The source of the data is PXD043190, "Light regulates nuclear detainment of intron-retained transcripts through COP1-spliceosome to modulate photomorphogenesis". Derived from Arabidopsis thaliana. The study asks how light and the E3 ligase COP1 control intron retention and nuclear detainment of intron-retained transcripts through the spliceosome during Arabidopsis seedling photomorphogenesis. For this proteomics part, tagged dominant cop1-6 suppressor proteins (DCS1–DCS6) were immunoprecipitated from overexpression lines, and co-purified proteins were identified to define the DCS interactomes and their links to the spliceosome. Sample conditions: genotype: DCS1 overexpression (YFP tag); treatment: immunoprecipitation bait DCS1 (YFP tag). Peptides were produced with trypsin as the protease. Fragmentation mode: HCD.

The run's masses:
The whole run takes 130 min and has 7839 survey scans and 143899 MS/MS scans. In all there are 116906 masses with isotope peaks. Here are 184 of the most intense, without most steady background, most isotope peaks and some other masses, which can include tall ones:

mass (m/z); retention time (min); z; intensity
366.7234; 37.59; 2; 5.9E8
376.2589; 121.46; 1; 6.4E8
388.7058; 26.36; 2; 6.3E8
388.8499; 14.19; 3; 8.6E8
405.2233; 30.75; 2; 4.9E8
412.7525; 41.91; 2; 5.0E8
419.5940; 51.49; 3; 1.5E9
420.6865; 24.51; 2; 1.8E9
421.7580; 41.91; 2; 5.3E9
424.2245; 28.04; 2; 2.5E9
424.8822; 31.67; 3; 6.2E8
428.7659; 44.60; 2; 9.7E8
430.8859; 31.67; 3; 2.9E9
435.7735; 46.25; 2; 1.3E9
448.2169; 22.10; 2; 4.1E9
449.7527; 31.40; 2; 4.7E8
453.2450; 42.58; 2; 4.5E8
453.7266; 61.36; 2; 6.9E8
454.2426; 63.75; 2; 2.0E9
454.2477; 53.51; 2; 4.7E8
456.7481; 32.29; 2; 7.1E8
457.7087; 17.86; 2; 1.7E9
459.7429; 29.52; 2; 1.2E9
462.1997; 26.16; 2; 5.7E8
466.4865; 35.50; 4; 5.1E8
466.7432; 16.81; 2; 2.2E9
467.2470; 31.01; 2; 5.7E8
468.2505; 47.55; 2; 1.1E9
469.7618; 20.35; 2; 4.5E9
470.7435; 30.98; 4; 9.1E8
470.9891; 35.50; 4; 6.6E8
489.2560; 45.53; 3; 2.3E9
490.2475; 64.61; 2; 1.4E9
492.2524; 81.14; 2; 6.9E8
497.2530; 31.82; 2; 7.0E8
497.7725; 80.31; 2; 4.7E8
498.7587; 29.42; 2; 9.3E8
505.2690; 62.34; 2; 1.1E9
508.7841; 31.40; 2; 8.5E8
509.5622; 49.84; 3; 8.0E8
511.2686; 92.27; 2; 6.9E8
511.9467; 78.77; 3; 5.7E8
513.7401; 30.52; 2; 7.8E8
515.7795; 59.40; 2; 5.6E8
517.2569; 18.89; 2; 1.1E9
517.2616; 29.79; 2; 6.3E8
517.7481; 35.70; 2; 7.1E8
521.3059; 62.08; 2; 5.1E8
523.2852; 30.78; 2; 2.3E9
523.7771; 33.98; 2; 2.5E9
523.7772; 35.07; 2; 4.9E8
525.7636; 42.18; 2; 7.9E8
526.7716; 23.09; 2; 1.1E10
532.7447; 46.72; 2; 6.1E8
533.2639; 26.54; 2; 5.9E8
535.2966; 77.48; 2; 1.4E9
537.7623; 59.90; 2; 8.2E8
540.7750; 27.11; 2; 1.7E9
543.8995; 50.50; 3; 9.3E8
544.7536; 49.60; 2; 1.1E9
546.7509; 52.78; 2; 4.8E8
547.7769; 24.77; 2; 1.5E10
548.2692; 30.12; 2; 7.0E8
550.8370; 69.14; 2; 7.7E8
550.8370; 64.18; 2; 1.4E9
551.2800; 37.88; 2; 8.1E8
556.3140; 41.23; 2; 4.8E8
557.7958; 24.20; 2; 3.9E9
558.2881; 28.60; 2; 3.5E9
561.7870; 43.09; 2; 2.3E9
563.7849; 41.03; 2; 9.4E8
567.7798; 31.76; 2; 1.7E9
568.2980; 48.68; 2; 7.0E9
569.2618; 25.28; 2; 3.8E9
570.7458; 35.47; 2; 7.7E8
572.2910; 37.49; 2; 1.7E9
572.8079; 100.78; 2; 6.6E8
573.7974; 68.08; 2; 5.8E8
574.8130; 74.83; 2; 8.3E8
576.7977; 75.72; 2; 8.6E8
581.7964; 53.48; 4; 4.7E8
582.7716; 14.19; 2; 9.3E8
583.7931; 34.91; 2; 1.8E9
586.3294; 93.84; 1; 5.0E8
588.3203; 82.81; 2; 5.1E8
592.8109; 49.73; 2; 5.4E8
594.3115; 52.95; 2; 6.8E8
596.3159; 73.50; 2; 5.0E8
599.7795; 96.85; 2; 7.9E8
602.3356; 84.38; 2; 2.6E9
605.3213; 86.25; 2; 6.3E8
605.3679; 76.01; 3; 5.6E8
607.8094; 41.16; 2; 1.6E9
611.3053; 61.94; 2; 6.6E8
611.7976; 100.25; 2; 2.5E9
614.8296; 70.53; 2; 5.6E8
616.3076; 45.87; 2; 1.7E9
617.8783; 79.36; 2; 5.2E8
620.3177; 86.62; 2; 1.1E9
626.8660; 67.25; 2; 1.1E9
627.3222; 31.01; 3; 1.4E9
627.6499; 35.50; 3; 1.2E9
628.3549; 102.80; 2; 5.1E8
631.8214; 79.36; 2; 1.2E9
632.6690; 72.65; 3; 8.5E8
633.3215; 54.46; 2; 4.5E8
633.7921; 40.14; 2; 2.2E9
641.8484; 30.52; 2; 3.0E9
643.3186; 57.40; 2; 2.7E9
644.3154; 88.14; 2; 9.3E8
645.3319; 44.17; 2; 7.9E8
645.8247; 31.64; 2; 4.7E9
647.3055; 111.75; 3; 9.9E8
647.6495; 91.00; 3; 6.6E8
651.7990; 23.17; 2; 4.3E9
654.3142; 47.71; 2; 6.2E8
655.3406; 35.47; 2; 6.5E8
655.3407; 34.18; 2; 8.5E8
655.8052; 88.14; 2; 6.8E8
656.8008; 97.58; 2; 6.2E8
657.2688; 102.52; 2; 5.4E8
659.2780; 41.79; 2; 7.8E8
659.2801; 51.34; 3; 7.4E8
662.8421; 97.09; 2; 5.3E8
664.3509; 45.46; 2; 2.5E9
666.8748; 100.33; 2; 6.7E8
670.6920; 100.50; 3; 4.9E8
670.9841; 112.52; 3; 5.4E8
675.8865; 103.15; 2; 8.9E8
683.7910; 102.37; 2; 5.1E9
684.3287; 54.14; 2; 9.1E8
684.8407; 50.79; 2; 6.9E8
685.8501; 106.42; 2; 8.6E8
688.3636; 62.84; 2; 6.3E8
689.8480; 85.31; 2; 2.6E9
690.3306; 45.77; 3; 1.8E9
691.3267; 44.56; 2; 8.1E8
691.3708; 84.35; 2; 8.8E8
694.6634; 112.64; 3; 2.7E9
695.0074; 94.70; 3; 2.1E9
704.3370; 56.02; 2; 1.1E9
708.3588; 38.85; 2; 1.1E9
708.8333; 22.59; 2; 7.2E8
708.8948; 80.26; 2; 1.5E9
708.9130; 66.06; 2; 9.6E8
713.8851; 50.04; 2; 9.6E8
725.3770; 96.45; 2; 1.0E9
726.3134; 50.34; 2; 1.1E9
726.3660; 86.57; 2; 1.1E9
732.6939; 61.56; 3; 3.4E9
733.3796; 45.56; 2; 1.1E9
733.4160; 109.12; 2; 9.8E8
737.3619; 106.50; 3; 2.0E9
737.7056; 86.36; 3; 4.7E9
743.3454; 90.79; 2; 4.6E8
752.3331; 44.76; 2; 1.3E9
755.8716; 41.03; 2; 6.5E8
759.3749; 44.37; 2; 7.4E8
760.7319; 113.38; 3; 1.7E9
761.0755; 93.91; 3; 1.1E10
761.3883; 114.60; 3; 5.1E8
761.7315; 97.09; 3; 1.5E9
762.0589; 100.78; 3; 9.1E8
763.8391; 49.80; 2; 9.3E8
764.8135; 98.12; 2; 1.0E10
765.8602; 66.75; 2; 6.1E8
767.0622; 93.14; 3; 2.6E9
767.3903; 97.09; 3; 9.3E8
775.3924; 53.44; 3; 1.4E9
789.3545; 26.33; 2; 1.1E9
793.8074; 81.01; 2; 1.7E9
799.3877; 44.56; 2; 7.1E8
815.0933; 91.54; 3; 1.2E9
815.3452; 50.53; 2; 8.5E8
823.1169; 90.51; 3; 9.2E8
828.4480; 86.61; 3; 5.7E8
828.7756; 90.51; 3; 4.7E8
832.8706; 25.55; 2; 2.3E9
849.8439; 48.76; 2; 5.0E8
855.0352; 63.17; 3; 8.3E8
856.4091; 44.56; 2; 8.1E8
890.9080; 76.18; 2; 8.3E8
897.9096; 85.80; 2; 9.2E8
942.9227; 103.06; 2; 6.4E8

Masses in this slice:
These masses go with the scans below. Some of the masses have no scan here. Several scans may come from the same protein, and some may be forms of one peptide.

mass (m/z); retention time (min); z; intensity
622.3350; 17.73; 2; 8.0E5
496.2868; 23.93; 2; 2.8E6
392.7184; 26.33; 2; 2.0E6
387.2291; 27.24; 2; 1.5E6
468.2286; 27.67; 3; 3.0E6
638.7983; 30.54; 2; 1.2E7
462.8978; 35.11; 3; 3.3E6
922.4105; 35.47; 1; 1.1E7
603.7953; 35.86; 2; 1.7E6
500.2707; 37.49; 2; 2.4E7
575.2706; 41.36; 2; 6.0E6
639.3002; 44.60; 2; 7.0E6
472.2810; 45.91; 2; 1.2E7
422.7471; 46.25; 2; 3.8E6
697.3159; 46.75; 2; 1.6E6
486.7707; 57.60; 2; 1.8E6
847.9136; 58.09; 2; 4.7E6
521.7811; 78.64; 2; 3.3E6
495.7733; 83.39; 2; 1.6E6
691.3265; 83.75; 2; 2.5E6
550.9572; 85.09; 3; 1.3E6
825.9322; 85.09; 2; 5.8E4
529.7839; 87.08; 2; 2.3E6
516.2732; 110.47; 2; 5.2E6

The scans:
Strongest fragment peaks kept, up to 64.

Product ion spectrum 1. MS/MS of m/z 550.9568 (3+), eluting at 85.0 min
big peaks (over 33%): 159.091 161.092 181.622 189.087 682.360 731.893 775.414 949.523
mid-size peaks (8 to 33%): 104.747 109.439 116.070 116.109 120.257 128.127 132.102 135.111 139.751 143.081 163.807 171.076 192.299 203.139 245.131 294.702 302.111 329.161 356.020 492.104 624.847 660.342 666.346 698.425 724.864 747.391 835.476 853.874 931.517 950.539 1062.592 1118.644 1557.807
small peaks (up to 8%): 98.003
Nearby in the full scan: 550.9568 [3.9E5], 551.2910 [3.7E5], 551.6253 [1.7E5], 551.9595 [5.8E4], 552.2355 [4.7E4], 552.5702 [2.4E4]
Best candidate: TSVDWINHRPIEAL
Match confidence: 99%
What each peak is: y1 (132.102), Imm-W (159.091), a2 (161.092), b2-H2O (171.076), b2 (189.087), y2 (203.139), int(DW) (302.111), y10^2+ (624.847), b11^2+ (660.342), y11^2+ (682.360), y6 (698.425), b12^2+ (724.864), y12^2+ (731.893), y13^2+ (775.414), y7 (835.476), y8-H2O (931.517), y8 (949.523), y9 (1062.592)

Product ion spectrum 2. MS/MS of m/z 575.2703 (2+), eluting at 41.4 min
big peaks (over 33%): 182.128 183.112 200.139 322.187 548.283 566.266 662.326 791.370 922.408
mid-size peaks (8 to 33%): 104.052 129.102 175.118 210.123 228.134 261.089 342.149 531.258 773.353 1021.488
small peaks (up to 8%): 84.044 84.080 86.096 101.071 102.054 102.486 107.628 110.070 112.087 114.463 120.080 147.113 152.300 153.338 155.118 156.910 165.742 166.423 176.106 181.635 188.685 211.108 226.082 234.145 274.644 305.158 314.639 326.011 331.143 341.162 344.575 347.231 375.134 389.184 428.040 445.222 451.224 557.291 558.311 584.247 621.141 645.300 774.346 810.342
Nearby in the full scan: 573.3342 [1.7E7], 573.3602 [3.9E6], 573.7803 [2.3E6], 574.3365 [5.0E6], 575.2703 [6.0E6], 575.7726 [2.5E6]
Best candidate: QVMENPEFR
Match confidence: 99%
What each peak is: Imm-E-H2O (84.044), a1 (101.071), Imm-E (102.054), Imm-M (104.052), Imm-R-NH3 (112.087), Imm-F (120.080), y1 (175.118), a2 (200.139), b2-H2O (210.123), b2-NH3 (211.108), b2 (228.134), int(ME) (261.089), y4^2+ (274.644), y2-NH3 (305.158), y2 (322.187), b3-H2O (341.162), b3-NH3 (342.149), int(MEN) (375.134), y4-NH3 (531.258), y4 (548.283), p-H2O^2+ (566.266), b5-H2O (584.247), y5-NH3 (645.300), y5 (662.326), y6-H2O (773.353), y6-NH3 (774.346), y6 (791.370), b7-H2O (810.342), y7 (922.408)

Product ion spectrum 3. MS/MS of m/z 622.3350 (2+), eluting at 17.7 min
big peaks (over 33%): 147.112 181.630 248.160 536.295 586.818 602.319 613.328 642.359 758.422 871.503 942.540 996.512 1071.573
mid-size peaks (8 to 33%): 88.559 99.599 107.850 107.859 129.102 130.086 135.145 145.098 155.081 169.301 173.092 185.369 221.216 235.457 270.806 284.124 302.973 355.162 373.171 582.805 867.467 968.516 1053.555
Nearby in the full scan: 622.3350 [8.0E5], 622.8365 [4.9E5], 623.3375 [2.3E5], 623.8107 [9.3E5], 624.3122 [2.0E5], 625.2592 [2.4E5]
Best candidate: ATEALRPGAETK
Match confidence: 99%
What each peak is: y1-H2O (129.102), y1-NH3 (130.086), a2 (145.098), y1 (147.112), b2-H2O (155.081), b2 (173.092), y2 (248.160), b3-H2O (284.124), b4-H2O (355.162), b4 (373.171), y10^2+ (536.295), y11^2+ (586.818), y6 (602.319), p-H2O^2+ (613.328), b6 (642.359), y7 (758.422), b9 (867.467), y8 (871.503), y9 (942.540), a10 (968.516), b10 (996.512), y10-H2O (1053.555), y10 (1071.573)

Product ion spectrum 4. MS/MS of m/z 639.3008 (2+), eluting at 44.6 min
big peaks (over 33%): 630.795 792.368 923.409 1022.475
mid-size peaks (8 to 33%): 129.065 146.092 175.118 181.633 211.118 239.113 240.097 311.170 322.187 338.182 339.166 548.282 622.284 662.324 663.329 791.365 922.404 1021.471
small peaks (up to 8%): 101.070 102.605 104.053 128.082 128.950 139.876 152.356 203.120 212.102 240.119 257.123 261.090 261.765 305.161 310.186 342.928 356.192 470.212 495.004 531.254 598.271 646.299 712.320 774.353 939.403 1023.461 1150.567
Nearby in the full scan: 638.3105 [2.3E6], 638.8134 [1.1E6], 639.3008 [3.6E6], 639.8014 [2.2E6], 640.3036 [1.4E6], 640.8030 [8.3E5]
Against scan 2, this peptide measures about 128.06 Da heavier. Recurring here: scan 2's y1, y2, y4, y5, y6 and y7. Moved by the same mass: scan 2's b2 to 356.192 (b3 here).
Best candidate: QQVMENPEFR
Match confidence: 99%
What each peak is: a1 (101.070), Imm-M (104.053), y1 (175.118), int(NP) (212.102), b2-H2O (239.113), b2-NH3 (240.097), b2 (257.123), int(ME) (261.090), y2-NH3 (305.161), y2 (322.187), b3-H2O (338.182), b3-NH3 (339.166), b3 (356.192), y4-NH3 (531.254), y4 (548.282), y5 (662.324), y6 (791.365), y7 (922.404), y8 (1021.471)

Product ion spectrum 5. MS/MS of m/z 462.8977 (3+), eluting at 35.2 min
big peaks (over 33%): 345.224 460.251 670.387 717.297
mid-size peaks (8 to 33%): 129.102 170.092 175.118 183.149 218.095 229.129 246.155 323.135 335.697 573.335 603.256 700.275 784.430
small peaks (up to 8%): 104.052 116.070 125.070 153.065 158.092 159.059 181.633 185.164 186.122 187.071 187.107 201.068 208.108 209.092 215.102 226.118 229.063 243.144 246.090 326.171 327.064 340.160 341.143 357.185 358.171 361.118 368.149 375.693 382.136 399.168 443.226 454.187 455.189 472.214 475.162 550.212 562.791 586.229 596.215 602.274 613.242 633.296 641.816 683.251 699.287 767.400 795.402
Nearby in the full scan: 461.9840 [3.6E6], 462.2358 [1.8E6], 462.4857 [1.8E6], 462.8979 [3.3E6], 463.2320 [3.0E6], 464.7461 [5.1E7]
Best candidate: NMDNKNPIDVAR
Match confidence: 99%
What each peak is: Imm-M (104.052), y1-NH3 (158.092), y1 (175.118), int(DV-CO) (187.107), int(DV) (215.102), a2 (218.095), b2-NH3 (229.063), y2-NH3 (229.129), int(NK) (243.144), b2 (246.090), y2 (246.155), int(PID) (326.171), y6^2+ (335.697), y3 (345.224), int(NKN) (357.185), int(DNK) (358.171), b3 (361.118), b7-NH3^2+ (399.168), y4-NH3 (443.226), y4 (460.251), int(DNKN) (472.214), b4 (475.162), y10-NH3^2+ (562.791), y5 (573.335), b5-NH3 (586.229), b5 (603.256), y6 (670.387), b6-H2O (699.287), b6-NH3 (700.275), b6 (717.297), y7-NH3 (767.400), y7 (784.430)

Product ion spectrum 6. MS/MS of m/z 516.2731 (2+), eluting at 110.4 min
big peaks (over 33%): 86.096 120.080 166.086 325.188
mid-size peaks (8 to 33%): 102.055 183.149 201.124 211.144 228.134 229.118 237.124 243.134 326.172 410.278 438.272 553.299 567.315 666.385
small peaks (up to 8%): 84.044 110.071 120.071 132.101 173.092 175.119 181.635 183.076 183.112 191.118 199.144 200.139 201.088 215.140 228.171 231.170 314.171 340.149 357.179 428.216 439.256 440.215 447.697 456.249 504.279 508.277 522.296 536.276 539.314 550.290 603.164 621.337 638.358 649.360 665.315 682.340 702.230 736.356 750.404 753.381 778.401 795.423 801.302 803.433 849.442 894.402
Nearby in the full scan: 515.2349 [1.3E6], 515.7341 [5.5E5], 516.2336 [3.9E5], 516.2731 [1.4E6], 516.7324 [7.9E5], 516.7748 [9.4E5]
Best candidate: IDPLNLEAF
Match confidence: 99%
What each peak is: Imm-E-H2O (84.044), Imm-L/I (86.096), Imm-E (102.055), Imm-F (120.080), y1 (166.086), int(EA-CO) (173.092), int(EA-H2O) (183.076), int(PL-CO) (183.149), int(LN-CO) (200.139), int(EA) (201.088), a2 (201.124), int(PL) (211.144), int(LE-CO) (215.140), int(LN) (228.134), b2 (229.118), y2 (237.124), int(LE) (243.134), int(LEA) (314.171), int(PLN) (325.188), b3 (326.172), int(NLE) (357.179), int(NLEA) (428.216), int(PLNL) (438.272), b4 (439.256), int(DPLN) (440.215), b5-NH3 (536.276), b5 (553.299), int(PLNLE) (567.315), b6-NH3 (649.360), b6 (666.385), b7-NH3 (778.401), b7 (795.423), y7 (803.433), b8-NH3 (849.442)

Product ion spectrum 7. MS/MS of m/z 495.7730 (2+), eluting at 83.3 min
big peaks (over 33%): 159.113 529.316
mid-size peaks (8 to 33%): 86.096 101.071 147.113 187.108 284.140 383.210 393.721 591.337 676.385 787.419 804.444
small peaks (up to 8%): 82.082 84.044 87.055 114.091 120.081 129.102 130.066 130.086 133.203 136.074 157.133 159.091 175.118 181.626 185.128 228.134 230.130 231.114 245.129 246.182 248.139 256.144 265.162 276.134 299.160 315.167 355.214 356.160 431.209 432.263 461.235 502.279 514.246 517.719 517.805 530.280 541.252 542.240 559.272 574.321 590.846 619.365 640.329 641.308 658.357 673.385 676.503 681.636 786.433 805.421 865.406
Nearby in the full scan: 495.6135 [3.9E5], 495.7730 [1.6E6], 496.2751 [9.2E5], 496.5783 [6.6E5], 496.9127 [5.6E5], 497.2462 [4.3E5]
Best candidate: SVQFPWVK
Match confidence: 99%
What each peak is: Imm-Q-NH3 (84.044), Imm-Q (101.071), Imm-F (120.081), y1-H2O (129.102), y1-NH3 (130.086), y1 (147.113), Imm-W (159.091), a2 (159.113), b2 (187.108), int(VQ) (228.134), int(FP) (245.129), y2 (246.182), int(QF-CO) (248.139), int(PW-CO) (256.144), y4^2+ (265.162), int(QF) (276.134), int(PW) (284.140), b3 (315.167), int(PWV) (383.210), int(FPW) (431.209), y3 (432.263), y4 (529.316), int(FPWV) (530.280), int(QFPW) (559.272), y5 (676.385), y6-NH3 (787.419), y6 (804.444)

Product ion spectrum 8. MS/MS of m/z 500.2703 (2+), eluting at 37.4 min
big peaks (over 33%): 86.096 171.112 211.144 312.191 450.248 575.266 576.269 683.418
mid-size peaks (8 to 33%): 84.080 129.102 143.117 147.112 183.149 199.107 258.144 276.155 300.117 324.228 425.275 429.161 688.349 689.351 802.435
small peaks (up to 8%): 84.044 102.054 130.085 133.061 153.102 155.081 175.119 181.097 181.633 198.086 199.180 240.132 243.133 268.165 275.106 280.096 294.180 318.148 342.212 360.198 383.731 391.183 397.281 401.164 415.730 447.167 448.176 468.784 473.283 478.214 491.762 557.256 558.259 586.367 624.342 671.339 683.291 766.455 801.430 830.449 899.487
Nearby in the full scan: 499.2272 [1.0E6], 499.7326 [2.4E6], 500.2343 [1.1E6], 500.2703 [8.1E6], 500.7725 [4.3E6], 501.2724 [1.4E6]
Best candidate: TPLIPSDEK
Match confidence: 99%
What each peak is: Imm-E-H2O (84.044), Imm-K-NH3 (84.080), Imm-L/I (86.096), Imm-E (102.054), y1-H2O (129.102), y1-NH3 (130.085), y1 (147.112), a2 (171.112), b2-H2O (181.097), int(PL-CO) (183.149), b2 (199.107), int(PL) (211.144), y2-H2O (258.144), y2 (276.155), b3-H2O (294.180), int(PSD) (300.117), b3 (312.191), int(PLI) (324.228), y3 (391.183), a4 (397.281), b4 (425.275), int(PSDE) (429.161), y4 (478.214), p-NH3^2+ (491.762), y5-H2O (557.256), y5 (575.266), y6 (688.349), y7 (801.430)

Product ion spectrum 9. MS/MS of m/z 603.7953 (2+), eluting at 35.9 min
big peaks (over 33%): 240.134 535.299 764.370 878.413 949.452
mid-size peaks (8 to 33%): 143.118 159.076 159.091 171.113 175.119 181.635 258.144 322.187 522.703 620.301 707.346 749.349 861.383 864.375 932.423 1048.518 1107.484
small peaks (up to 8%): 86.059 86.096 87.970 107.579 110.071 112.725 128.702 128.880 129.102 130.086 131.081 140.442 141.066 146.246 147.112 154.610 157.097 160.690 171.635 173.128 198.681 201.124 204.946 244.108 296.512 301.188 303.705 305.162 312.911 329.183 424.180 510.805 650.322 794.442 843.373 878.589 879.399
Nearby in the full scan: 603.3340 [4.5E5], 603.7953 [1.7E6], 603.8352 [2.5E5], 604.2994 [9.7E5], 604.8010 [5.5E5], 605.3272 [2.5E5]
Best candidate: GTVANGGDNVFR
Match confidence: 99%
What each peak is: a2 (131.081), b2-H2O (141.066), int(VA-CO) (143.118), b2 (159.076), int(VA) (171.113), int(TV-CO) (173.128), y1 (175.119), int(TV) (201.124), b3-H2O (240.134), b3 (258.144), a4 (301.188), y2-NH3 (305.162), y2 (322.187), b4 (329.183), y4 (535.299), y5 (650.322), y6 (707.346), y7 (764.370), y8-NH3 (861.383), y8 (878.413), y9-NH3 (932.423), y9 (949.452), y10 (1048.518)

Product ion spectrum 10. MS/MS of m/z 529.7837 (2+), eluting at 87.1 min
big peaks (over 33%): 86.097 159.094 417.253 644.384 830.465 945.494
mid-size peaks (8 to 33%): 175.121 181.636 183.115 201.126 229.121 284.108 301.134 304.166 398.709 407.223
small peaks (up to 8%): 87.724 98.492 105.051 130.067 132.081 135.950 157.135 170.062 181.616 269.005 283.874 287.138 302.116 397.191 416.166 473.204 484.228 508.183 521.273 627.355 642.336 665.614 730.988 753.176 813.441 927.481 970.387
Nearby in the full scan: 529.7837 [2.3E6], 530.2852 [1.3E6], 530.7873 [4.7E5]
Best candidate: LDWNLIER
Match confidence: 99%
What each peak is: Imm-L/I (86.097), Imm-W (159.094), y1 (175.121), a2 (201.126), b2 (229.121), y2-NH3 (287.138), int(WN) (301.134), int(DW) (302.116), y2 (304.166), b3-H2O (397.191), y6-NH3^2+ (407.223), int(DWN) (416.166), y3 (417.253), y5-NH3 (627.355), b5 (642.336), y5 (644.384), y6-NH3 (813.441), y6 (830.465), y7-H2O (927.481), y7 (945.494)

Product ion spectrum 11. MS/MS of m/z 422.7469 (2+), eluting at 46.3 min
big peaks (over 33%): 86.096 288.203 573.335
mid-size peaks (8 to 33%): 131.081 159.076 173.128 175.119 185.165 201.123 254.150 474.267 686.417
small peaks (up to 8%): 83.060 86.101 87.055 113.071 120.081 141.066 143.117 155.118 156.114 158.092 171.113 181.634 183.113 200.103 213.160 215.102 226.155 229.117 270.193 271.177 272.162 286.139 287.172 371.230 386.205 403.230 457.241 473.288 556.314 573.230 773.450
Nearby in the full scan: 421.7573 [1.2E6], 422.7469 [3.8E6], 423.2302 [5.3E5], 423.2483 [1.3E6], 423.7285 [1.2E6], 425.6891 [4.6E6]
Best candidate: ASLVADIR
Match confidence: 99%
What each peak is: Imm-L/I (86.096), a2 (131.081), b2-H2O (141.066), int(VA-CO) (143.117), y1-NH3 (158.092), b2 (159.076), int(VA) (171.113), int(SL-CO) (173.128), y1 (175.119), int(SL-H2O) (183.113), int(LV-CO) (185.165), int(SL) (201.123), int(LV) (213.160), int(DI) (229.117), b3-H2O (254.150), y2-H2O (270.193), y2-NH3 (271.177), b3 (272.162), int(VAD) (286.139), y5^2+ (287.172), y2 (288.203), b4 (371.230), y3-NH3 (386.205), y3 (403.230), y4-NH3 (457.241), y4 (474.267), y5-NH3 (556.314), y5 (573.335), y6 (686.417), y7 (773.450)

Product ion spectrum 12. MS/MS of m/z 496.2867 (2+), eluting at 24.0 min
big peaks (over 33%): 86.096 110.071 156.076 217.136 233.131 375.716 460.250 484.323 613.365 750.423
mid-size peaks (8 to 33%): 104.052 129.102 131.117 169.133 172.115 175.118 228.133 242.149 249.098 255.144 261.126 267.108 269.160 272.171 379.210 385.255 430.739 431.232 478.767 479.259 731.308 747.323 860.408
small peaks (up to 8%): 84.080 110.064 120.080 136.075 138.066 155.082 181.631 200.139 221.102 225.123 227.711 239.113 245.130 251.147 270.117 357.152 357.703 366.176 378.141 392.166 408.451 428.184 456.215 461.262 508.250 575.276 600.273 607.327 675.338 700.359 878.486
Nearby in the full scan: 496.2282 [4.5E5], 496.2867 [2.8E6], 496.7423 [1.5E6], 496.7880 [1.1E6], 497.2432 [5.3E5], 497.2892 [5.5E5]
Best candidate: LQHEVLPR
Match confidence: 99%
What each peak is: Imm-L/I (86.096), Imm-H (110.071), y1 (175.118), b2-NH3 (225.123), int(HE-CO) (239.113), b2 (242.149), int(HE-H2O) (249.098), y2-NH3 (255.144), int(HE) (267.108), y2 (272.171), int(HEV) (366.176), y6^2+ (375.716), b3 (379.210), y3 (385.255), y7-H2O^2+ (430.739), y7-NH3^2+ (431.232), int(HEVL) (479.259), y4 (484.323), b4 (508.250), y5 (613.365), y6 (750.423), y7 (878.486)

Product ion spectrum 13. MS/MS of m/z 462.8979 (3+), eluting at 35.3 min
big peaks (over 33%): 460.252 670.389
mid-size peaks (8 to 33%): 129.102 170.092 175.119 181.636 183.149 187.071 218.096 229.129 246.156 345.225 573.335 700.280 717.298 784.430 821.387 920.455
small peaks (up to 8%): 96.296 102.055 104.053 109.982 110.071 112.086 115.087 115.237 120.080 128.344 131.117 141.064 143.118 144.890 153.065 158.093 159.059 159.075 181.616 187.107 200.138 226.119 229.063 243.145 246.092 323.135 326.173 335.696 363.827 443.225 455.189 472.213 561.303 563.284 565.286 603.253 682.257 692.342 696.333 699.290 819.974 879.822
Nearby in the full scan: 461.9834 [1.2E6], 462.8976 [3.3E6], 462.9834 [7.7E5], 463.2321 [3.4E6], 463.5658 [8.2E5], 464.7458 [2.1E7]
The same precursor as scan 5 and at about the same time. Shared peaks include scan 5's y1, y2, y3, y4, y5, y6, y6^2+ and y7.
Best candidate: NMDNKNPIDVAR
Match confidence: 99%
What each peak is: Imm-M (104.053), Imm-R-NH3 (112.086), y1-NH3 (158.093), y1 (175.119), a2 (218.096), b2-NH3 (229.063), y2-NH3 (229.129), int(NK) (243.145), b2 (246.092), y2 (246.156), int(PID) (326.173), y6^2+ (335.696), y3 (345.225), y4-NH3 (443.225), y4 (460.252), int(DNKN) (472.213), y5 (573.335), b5 (603.253), y6 (670.389), b6-H2O (699.290), b6-NH3 (700.280), b6 (717.298), y7 (784.430)

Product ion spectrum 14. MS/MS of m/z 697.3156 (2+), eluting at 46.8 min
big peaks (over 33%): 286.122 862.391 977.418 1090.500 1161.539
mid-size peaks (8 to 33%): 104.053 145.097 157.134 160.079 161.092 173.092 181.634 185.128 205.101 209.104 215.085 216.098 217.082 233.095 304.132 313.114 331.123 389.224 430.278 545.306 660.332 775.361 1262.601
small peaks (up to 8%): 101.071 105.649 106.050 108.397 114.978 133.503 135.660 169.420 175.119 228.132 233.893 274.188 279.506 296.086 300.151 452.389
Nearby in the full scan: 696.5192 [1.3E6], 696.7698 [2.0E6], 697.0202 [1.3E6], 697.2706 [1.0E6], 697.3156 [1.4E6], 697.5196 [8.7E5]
Best candidate: MTAIDSDDDGVVR
Match confidence: 99%
What each peak is: Imm-M (104.053), int(TA-CO) (145.097), int(AI-CO) (157.134), int(TA) (173.092), y1 (175.119), int(AI) (185.128), a2 (205.101), b2-H2O (215.085), b2 (233.095), y2 (274.188), b3-H2O (286.122), b3 (304.132), y4 (430.278), y5 (545.306), y6 (660.332), y7 (775.361), y8 (862.391), y9 (977.418), y10 (1090.500), y11 (1161.539), y12 (1262.601)

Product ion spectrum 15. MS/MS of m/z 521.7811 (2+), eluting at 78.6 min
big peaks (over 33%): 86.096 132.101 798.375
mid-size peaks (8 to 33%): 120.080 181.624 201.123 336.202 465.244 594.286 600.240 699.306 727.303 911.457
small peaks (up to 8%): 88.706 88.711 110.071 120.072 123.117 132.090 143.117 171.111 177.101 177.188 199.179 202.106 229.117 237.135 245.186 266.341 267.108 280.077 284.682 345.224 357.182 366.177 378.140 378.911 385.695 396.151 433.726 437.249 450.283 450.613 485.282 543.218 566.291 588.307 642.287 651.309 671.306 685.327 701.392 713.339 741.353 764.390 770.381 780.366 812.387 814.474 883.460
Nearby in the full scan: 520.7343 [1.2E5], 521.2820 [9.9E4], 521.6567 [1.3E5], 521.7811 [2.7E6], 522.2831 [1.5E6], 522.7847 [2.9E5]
Best candidate: VVHEEFGIL
Match confidence: 99%
What each peak is: Imm-L/I (86.096), Imm-H (110.071), Imm-F (120.080), y1 (132.101), int(GI-CO) (143.117), int(GI) (171.111), int(VH) (237.135), y2 (245.186), int(HE) (267.108), b3 (336.202), int(VHE) (366.177), int(HEE-H2O) (378.140), int(HEE) (396.151), a4 (437.249), b4 (465.244), int(HEEF) (543.218), a5 (566.291), b5 (594.286), b6 (741.353), a7 (770.381), b7-H2O (780.366), b7 (798.375), a8 (883.460), b8 (911.457)

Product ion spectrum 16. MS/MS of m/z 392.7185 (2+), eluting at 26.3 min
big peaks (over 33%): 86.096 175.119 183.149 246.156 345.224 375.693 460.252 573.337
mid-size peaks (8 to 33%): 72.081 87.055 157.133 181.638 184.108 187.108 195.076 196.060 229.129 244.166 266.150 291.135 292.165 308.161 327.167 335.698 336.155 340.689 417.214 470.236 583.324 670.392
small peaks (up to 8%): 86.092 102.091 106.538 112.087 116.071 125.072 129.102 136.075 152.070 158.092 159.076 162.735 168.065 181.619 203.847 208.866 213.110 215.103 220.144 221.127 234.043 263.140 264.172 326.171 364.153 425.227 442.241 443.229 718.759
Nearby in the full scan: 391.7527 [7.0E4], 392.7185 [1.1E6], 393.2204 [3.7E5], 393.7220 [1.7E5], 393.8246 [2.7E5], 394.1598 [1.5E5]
Against scan 5, this peptide measures about 602.25 Da lighter. The peaks in common include that scan's y1, y2, y3, y4, y5, y6 and y6^2+.
Best candidate: NPIDVAR
Match confidence: 99%
What each peak is: Imm-V (72.081), Imm-L/I (86.096), a1 (87.055), Imm-R-NH3 (112.087), y1-NH3 (158.092), y1 (175.119), a2 (184.108), int(DV-CO) (187.108), b2-NH3 (195.076), int(DV) (215.103), y2-NH3 (229.129), y2 (246.156), b3-NH3 (308.161), int(PID) (326.171), y6^2+ (335.698), y3 (345.224), y4-H2O (442.241), y4-NH3 (443.229), y4 (460.252), y5 (573.337), y6 (670.392)

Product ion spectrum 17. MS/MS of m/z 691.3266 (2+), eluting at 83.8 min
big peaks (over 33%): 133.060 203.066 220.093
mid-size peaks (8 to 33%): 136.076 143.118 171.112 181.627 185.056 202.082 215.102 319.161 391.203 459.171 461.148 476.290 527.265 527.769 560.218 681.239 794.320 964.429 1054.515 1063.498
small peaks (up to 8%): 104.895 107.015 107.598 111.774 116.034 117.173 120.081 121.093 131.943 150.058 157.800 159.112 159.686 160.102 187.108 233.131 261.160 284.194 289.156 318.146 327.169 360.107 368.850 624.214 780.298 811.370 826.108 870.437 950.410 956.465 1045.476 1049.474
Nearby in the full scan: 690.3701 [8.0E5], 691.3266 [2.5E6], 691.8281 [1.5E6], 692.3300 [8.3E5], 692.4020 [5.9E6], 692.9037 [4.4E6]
Best candidate: GILGYTDEDVVSN
Match confidence: 99%
What each peak is: y1-NH3 (116.034), y1 (133.060), Imm-Y (136.076), a2 (143.118), int(VS-CO) (159.112), b2 (171.112), int(VS) (187.108), y2-H2O (202.082), y2-NH3 (203.066), int(DV) (215.102), y2 (220.093), b3 (284.194), y3 (319.161), int(DEDV) (459.171), int(TDED) (461.148), b9 (964.429), b10-H2O (1045.476), b10 (1063.498)

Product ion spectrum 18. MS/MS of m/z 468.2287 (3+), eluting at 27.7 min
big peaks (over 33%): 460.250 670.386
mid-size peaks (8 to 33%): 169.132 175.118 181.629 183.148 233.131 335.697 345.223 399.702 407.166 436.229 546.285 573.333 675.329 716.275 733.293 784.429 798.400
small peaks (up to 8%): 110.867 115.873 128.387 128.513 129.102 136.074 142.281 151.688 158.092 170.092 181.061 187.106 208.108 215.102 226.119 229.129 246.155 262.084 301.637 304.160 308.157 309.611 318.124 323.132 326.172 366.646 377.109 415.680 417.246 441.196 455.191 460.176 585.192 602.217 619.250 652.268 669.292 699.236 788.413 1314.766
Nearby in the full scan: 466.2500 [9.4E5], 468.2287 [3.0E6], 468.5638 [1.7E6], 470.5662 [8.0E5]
Against scan 13, the neutral mass is about 15.99 Da heavier. Shared peaks include that scan's y1, y2, y3, y4, y5, y6, y6^2+ and y7. Shifted by that mass: that scan's b2 to 262.084, b5 to 619.250, b6 to 733.293.
Best candidate: NM(ox)DNKNPIDVAR
Match confidence: 99%
What each peak is: y1-NH3 (158.092), y1 (175.118), int(DV-CO) (187.106), int(DV) (215.102), y2-NH3 (229.129), y2 (246.155), b2 (262.084), int(PID) (326.172), y6^2+ (335.697), y3 (345.223), b3 (377.109), b7-NH3^2+ (407.166), b7^2+ (415.680), y4 (460.250), y5 (573.333), b5-NH3 (602.217), b5 (619.250), b6-CH4SO (669.292), y6 (670.386), b6-NH3 (716.275), b6 (733.293), y7 (784.429)

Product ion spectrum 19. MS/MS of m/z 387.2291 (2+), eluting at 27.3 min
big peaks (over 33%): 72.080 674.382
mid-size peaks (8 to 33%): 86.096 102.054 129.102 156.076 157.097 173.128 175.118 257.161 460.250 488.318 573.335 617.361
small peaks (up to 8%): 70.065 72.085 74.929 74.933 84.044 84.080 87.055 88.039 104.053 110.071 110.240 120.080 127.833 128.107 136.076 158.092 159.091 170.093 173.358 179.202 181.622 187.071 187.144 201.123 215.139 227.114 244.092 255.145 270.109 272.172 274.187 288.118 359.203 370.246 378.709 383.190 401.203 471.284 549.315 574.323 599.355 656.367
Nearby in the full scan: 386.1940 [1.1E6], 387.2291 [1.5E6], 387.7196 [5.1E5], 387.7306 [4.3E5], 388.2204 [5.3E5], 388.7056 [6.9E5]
Best candidate: VGETLVR
Match confidence: 95%
What each peak is: Imm-V (72.080), Imm-E-H2O (84.044), Imm-L/I (86.096), Imm-E (102.054), a2 (129.102), b2 (157.097), y1-NH3 (158.092), y1 (175.118), int(GE) (187.071), int(TL-CO) (187.144), int(TL) (215.139), y2-NH3 (257.161), int(GET-H2O) (270.109), y2 (274.187), int(GET) (288.118), y3-NH3 (370.246), int(GETL) (401.203), y4 (488.318), y5-H2O (599.355), y5 (617.361), y6-H2O (656.367), y6 (674.382)

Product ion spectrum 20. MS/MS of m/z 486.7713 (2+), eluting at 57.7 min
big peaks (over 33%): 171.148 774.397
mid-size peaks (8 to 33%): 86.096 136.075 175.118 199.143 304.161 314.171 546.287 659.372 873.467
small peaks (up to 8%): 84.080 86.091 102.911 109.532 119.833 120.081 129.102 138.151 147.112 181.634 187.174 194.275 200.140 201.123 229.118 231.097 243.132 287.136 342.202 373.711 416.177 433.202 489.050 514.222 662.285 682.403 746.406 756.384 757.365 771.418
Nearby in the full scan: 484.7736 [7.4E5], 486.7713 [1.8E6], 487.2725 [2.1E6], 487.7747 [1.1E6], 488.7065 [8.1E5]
Best candidate: VVDILEER
Match confidence: 99%
What each peak is: Imm-L/I (86.096), a2 (171.148), y1 (175.118), b2 (199.143), int(DI-CO) (201.123), int(DI) (229.118), int(LE) (243.132), y2-NH3 (287.136), y2 (304.161), b3 (314.171), int(DIL) (342.202), y3-NH3 (416.177), y3 (433.202), y4 (546.287), y5 (659.372), y6-H2O (756.384), y6-NH3 (757.365), y6 (774.397), y7 (873.467)

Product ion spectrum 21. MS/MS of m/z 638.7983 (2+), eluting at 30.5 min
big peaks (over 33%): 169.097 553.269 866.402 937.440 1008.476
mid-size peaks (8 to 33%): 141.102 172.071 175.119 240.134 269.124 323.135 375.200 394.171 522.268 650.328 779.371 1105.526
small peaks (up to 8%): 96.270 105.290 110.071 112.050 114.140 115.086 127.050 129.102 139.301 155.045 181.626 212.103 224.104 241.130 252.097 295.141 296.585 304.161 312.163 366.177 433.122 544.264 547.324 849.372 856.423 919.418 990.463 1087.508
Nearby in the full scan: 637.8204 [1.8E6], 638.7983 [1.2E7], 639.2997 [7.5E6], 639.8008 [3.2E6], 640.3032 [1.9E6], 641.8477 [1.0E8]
Best candidate: GNPAASEQFAER
Match confidence: 99%
What each peak is: int(PA-CO) (141.102), b2-NH3 (155.045), int(PA) (169.097), b2 (172.071), y1 (175.119), int(NP) (212.103), int(PAA) (240.134), a3 (241.130), b3-NH3 (252.097), b3 (269.124), y2 (304.161), b4-NH3 (323.135), y3 (375.200), b5-NH3 (394.171), y4 (522.268), y10-H2O^2+ (544.264), y10^2+ (553.269), y5 (650.328), y6 (779.371), y7-NH3 (849.372), y7 (866.402), y8-H2O (919.418), y8 (937.440), y9-H2O (990.463), y9 (1008.476), y10-H2O (1087.508), y10 (1105.526)

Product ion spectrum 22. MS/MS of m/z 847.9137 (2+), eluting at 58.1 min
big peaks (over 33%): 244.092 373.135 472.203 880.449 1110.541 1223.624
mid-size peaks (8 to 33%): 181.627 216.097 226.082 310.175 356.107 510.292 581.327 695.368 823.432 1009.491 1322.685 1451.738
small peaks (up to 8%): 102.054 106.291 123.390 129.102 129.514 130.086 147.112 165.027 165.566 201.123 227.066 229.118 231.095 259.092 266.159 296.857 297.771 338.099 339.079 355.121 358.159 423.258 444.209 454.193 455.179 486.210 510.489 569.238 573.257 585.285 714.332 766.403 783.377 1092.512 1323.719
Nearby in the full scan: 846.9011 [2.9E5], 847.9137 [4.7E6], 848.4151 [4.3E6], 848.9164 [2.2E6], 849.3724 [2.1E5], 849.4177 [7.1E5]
Best candidate: NEEVITEGGANASLYK
Match confidence: 99%
What each peak is: Imm-E (102.054), y1-H2O (129.102), y1-NH3 (130.086), y1 (147.112), int(SL) (201.123), a2 (216.097), b2-H2O (226.082), b2-NH3 (227.066), int(EV) (229.118), int(TE) (231.095), b2 (244.092), int(EE) (259.092), y2 (310.175), b3-H2O (355.121), b3-NH3 (356.107), int(EEV) (358.159), b3 (373.135), y3 (423.258), a4 (444.209), b4-H2O (454.193), b4-NH3 (455.179), b4 (472.203), y4 (510.292), y5 (581.327), b5 (585.285), y6 (695.368), y7 (766.403), y8 (823.432), y9 (880.449), y10 (1009.491), y11 (1110.541), y12 (1223.624), y13 (1322.685), y14 (1451.738)

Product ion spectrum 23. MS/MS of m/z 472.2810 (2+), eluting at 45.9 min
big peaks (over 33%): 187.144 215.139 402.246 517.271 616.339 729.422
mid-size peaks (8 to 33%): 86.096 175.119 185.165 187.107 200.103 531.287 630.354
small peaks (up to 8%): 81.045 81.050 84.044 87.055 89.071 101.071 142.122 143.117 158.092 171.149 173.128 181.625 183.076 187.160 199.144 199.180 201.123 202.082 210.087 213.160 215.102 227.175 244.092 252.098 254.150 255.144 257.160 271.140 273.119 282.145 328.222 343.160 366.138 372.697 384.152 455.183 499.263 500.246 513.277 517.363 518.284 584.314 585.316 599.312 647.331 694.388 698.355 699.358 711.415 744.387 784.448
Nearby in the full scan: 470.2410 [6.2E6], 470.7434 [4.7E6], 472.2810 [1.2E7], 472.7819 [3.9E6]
Best candidate: TILVN(deam)GAVR
Match confidence: 99%
What each peak is: Imm-L/I (86.096), y1-NH3 (158.092), y1 (175.119), int(LV-CO) (185.165), int(VN(deam)-CO) (187.107), a2 (187.144), int(IL-CO) (199.180), int(LV) (213.160), int(VN(deam)) (215.102), b2 (215.139), int(IL) (227.175), int(N(deam)GA) (244.092), y2-NH3 (257.160), b3 (328.222), int(VN(deam)GA) (343.160), y4 (402.246), y5-NH3 (500.246), y5 (517.271), y6-NH3 (599.312), y6 (616.339), y7 (729.422)

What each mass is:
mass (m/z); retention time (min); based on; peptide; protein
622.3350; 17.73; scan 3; ATEALRPGAETK; EMB2768
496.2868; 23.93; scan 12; LQHEVLPR; VDAC2
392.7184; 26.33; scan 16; NPIDVAR; AKR2B
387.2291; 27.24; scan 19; VGETLVR; BCE2
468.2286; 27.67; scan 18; NM(ox)DNKNPIDVAR; AKR2B
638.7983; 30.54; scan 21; GNPAASEQFAER; AKR2B
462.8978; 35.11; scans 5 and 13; NMDNKNPIDVAR; AKR2B
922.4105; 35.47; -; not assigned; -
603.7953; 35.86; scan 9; GTVANGGDNVFR; F15H11.2
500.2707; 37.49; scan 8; TPLIPSDEK; AKR2B
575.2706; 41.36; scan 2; QVMENPEFR; AKR2B
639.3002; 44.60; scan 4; QQVMENPEFR; AKR2B
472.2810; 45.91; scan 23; TILVN(deam)GAVR; F15H11.2
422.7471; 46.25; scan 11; ASLVADIR; RHM2
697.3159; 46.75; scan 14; MTAIDSDDDGVVR; F15H11.2
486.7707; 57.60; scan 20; VVDILEER; EMB2768
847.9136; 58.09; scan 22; NEEVITEGGANASLYK; F15H11.2
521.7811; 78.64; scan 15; VVHEEFGIL; GAPCP1 (or a close relative)
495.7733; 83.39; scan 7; SVQFPWVK; F15H11.2
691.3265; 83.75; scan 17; GILGYTDEDVVSN; GAPCP1
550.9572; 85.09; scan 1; TSVDWINHRPIEAL; F15H11.2
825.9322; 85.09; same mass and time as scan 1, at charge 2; TSVDWINHRPIEAL; F15H11.2
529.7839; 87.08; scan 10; LDWNLIER; EMB2768
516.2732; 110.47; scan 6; IDPLNLEAF; F15H11.2

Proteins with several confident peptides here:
- Scans 1, 6, 7, 9, 14, 22 and 23: 7 peptides of At1g70770 (F15H11.2, Q9S791). These scans cover residues 53-64, 82-94, 146-154, 186-193, 218-231, 363-371 and 518-533 of its 610 residues.
- Scans 2, 4, 5, 8, 13, 16, 18 and 21: 6 peptides of Ankyrin repeat domain-containing protein 2B (AKR2B, Q29Q26). These scans cover residues 8-16, 111-120, 144-155 and 316-327 of its 344 residues.
- Scans 3, 10 and 20: 3 peptides of Tyrosine--tRNA ligase, chloroplastic/mitochondrial (EMB2768, Q9M876). These scans cover residues 85-92 and 407-426 of its 511 residues.
- Scans 15 and 17: 2 peptides of Glyceraldehyde-3-phosphate dehydrogenase GAPCP1, chloroplastic (GAPCP1, Q9SAJ6). These scans cover residues 247-255 and 356-368 of its 422 residues. 1 of the peptides could also come from a close relative.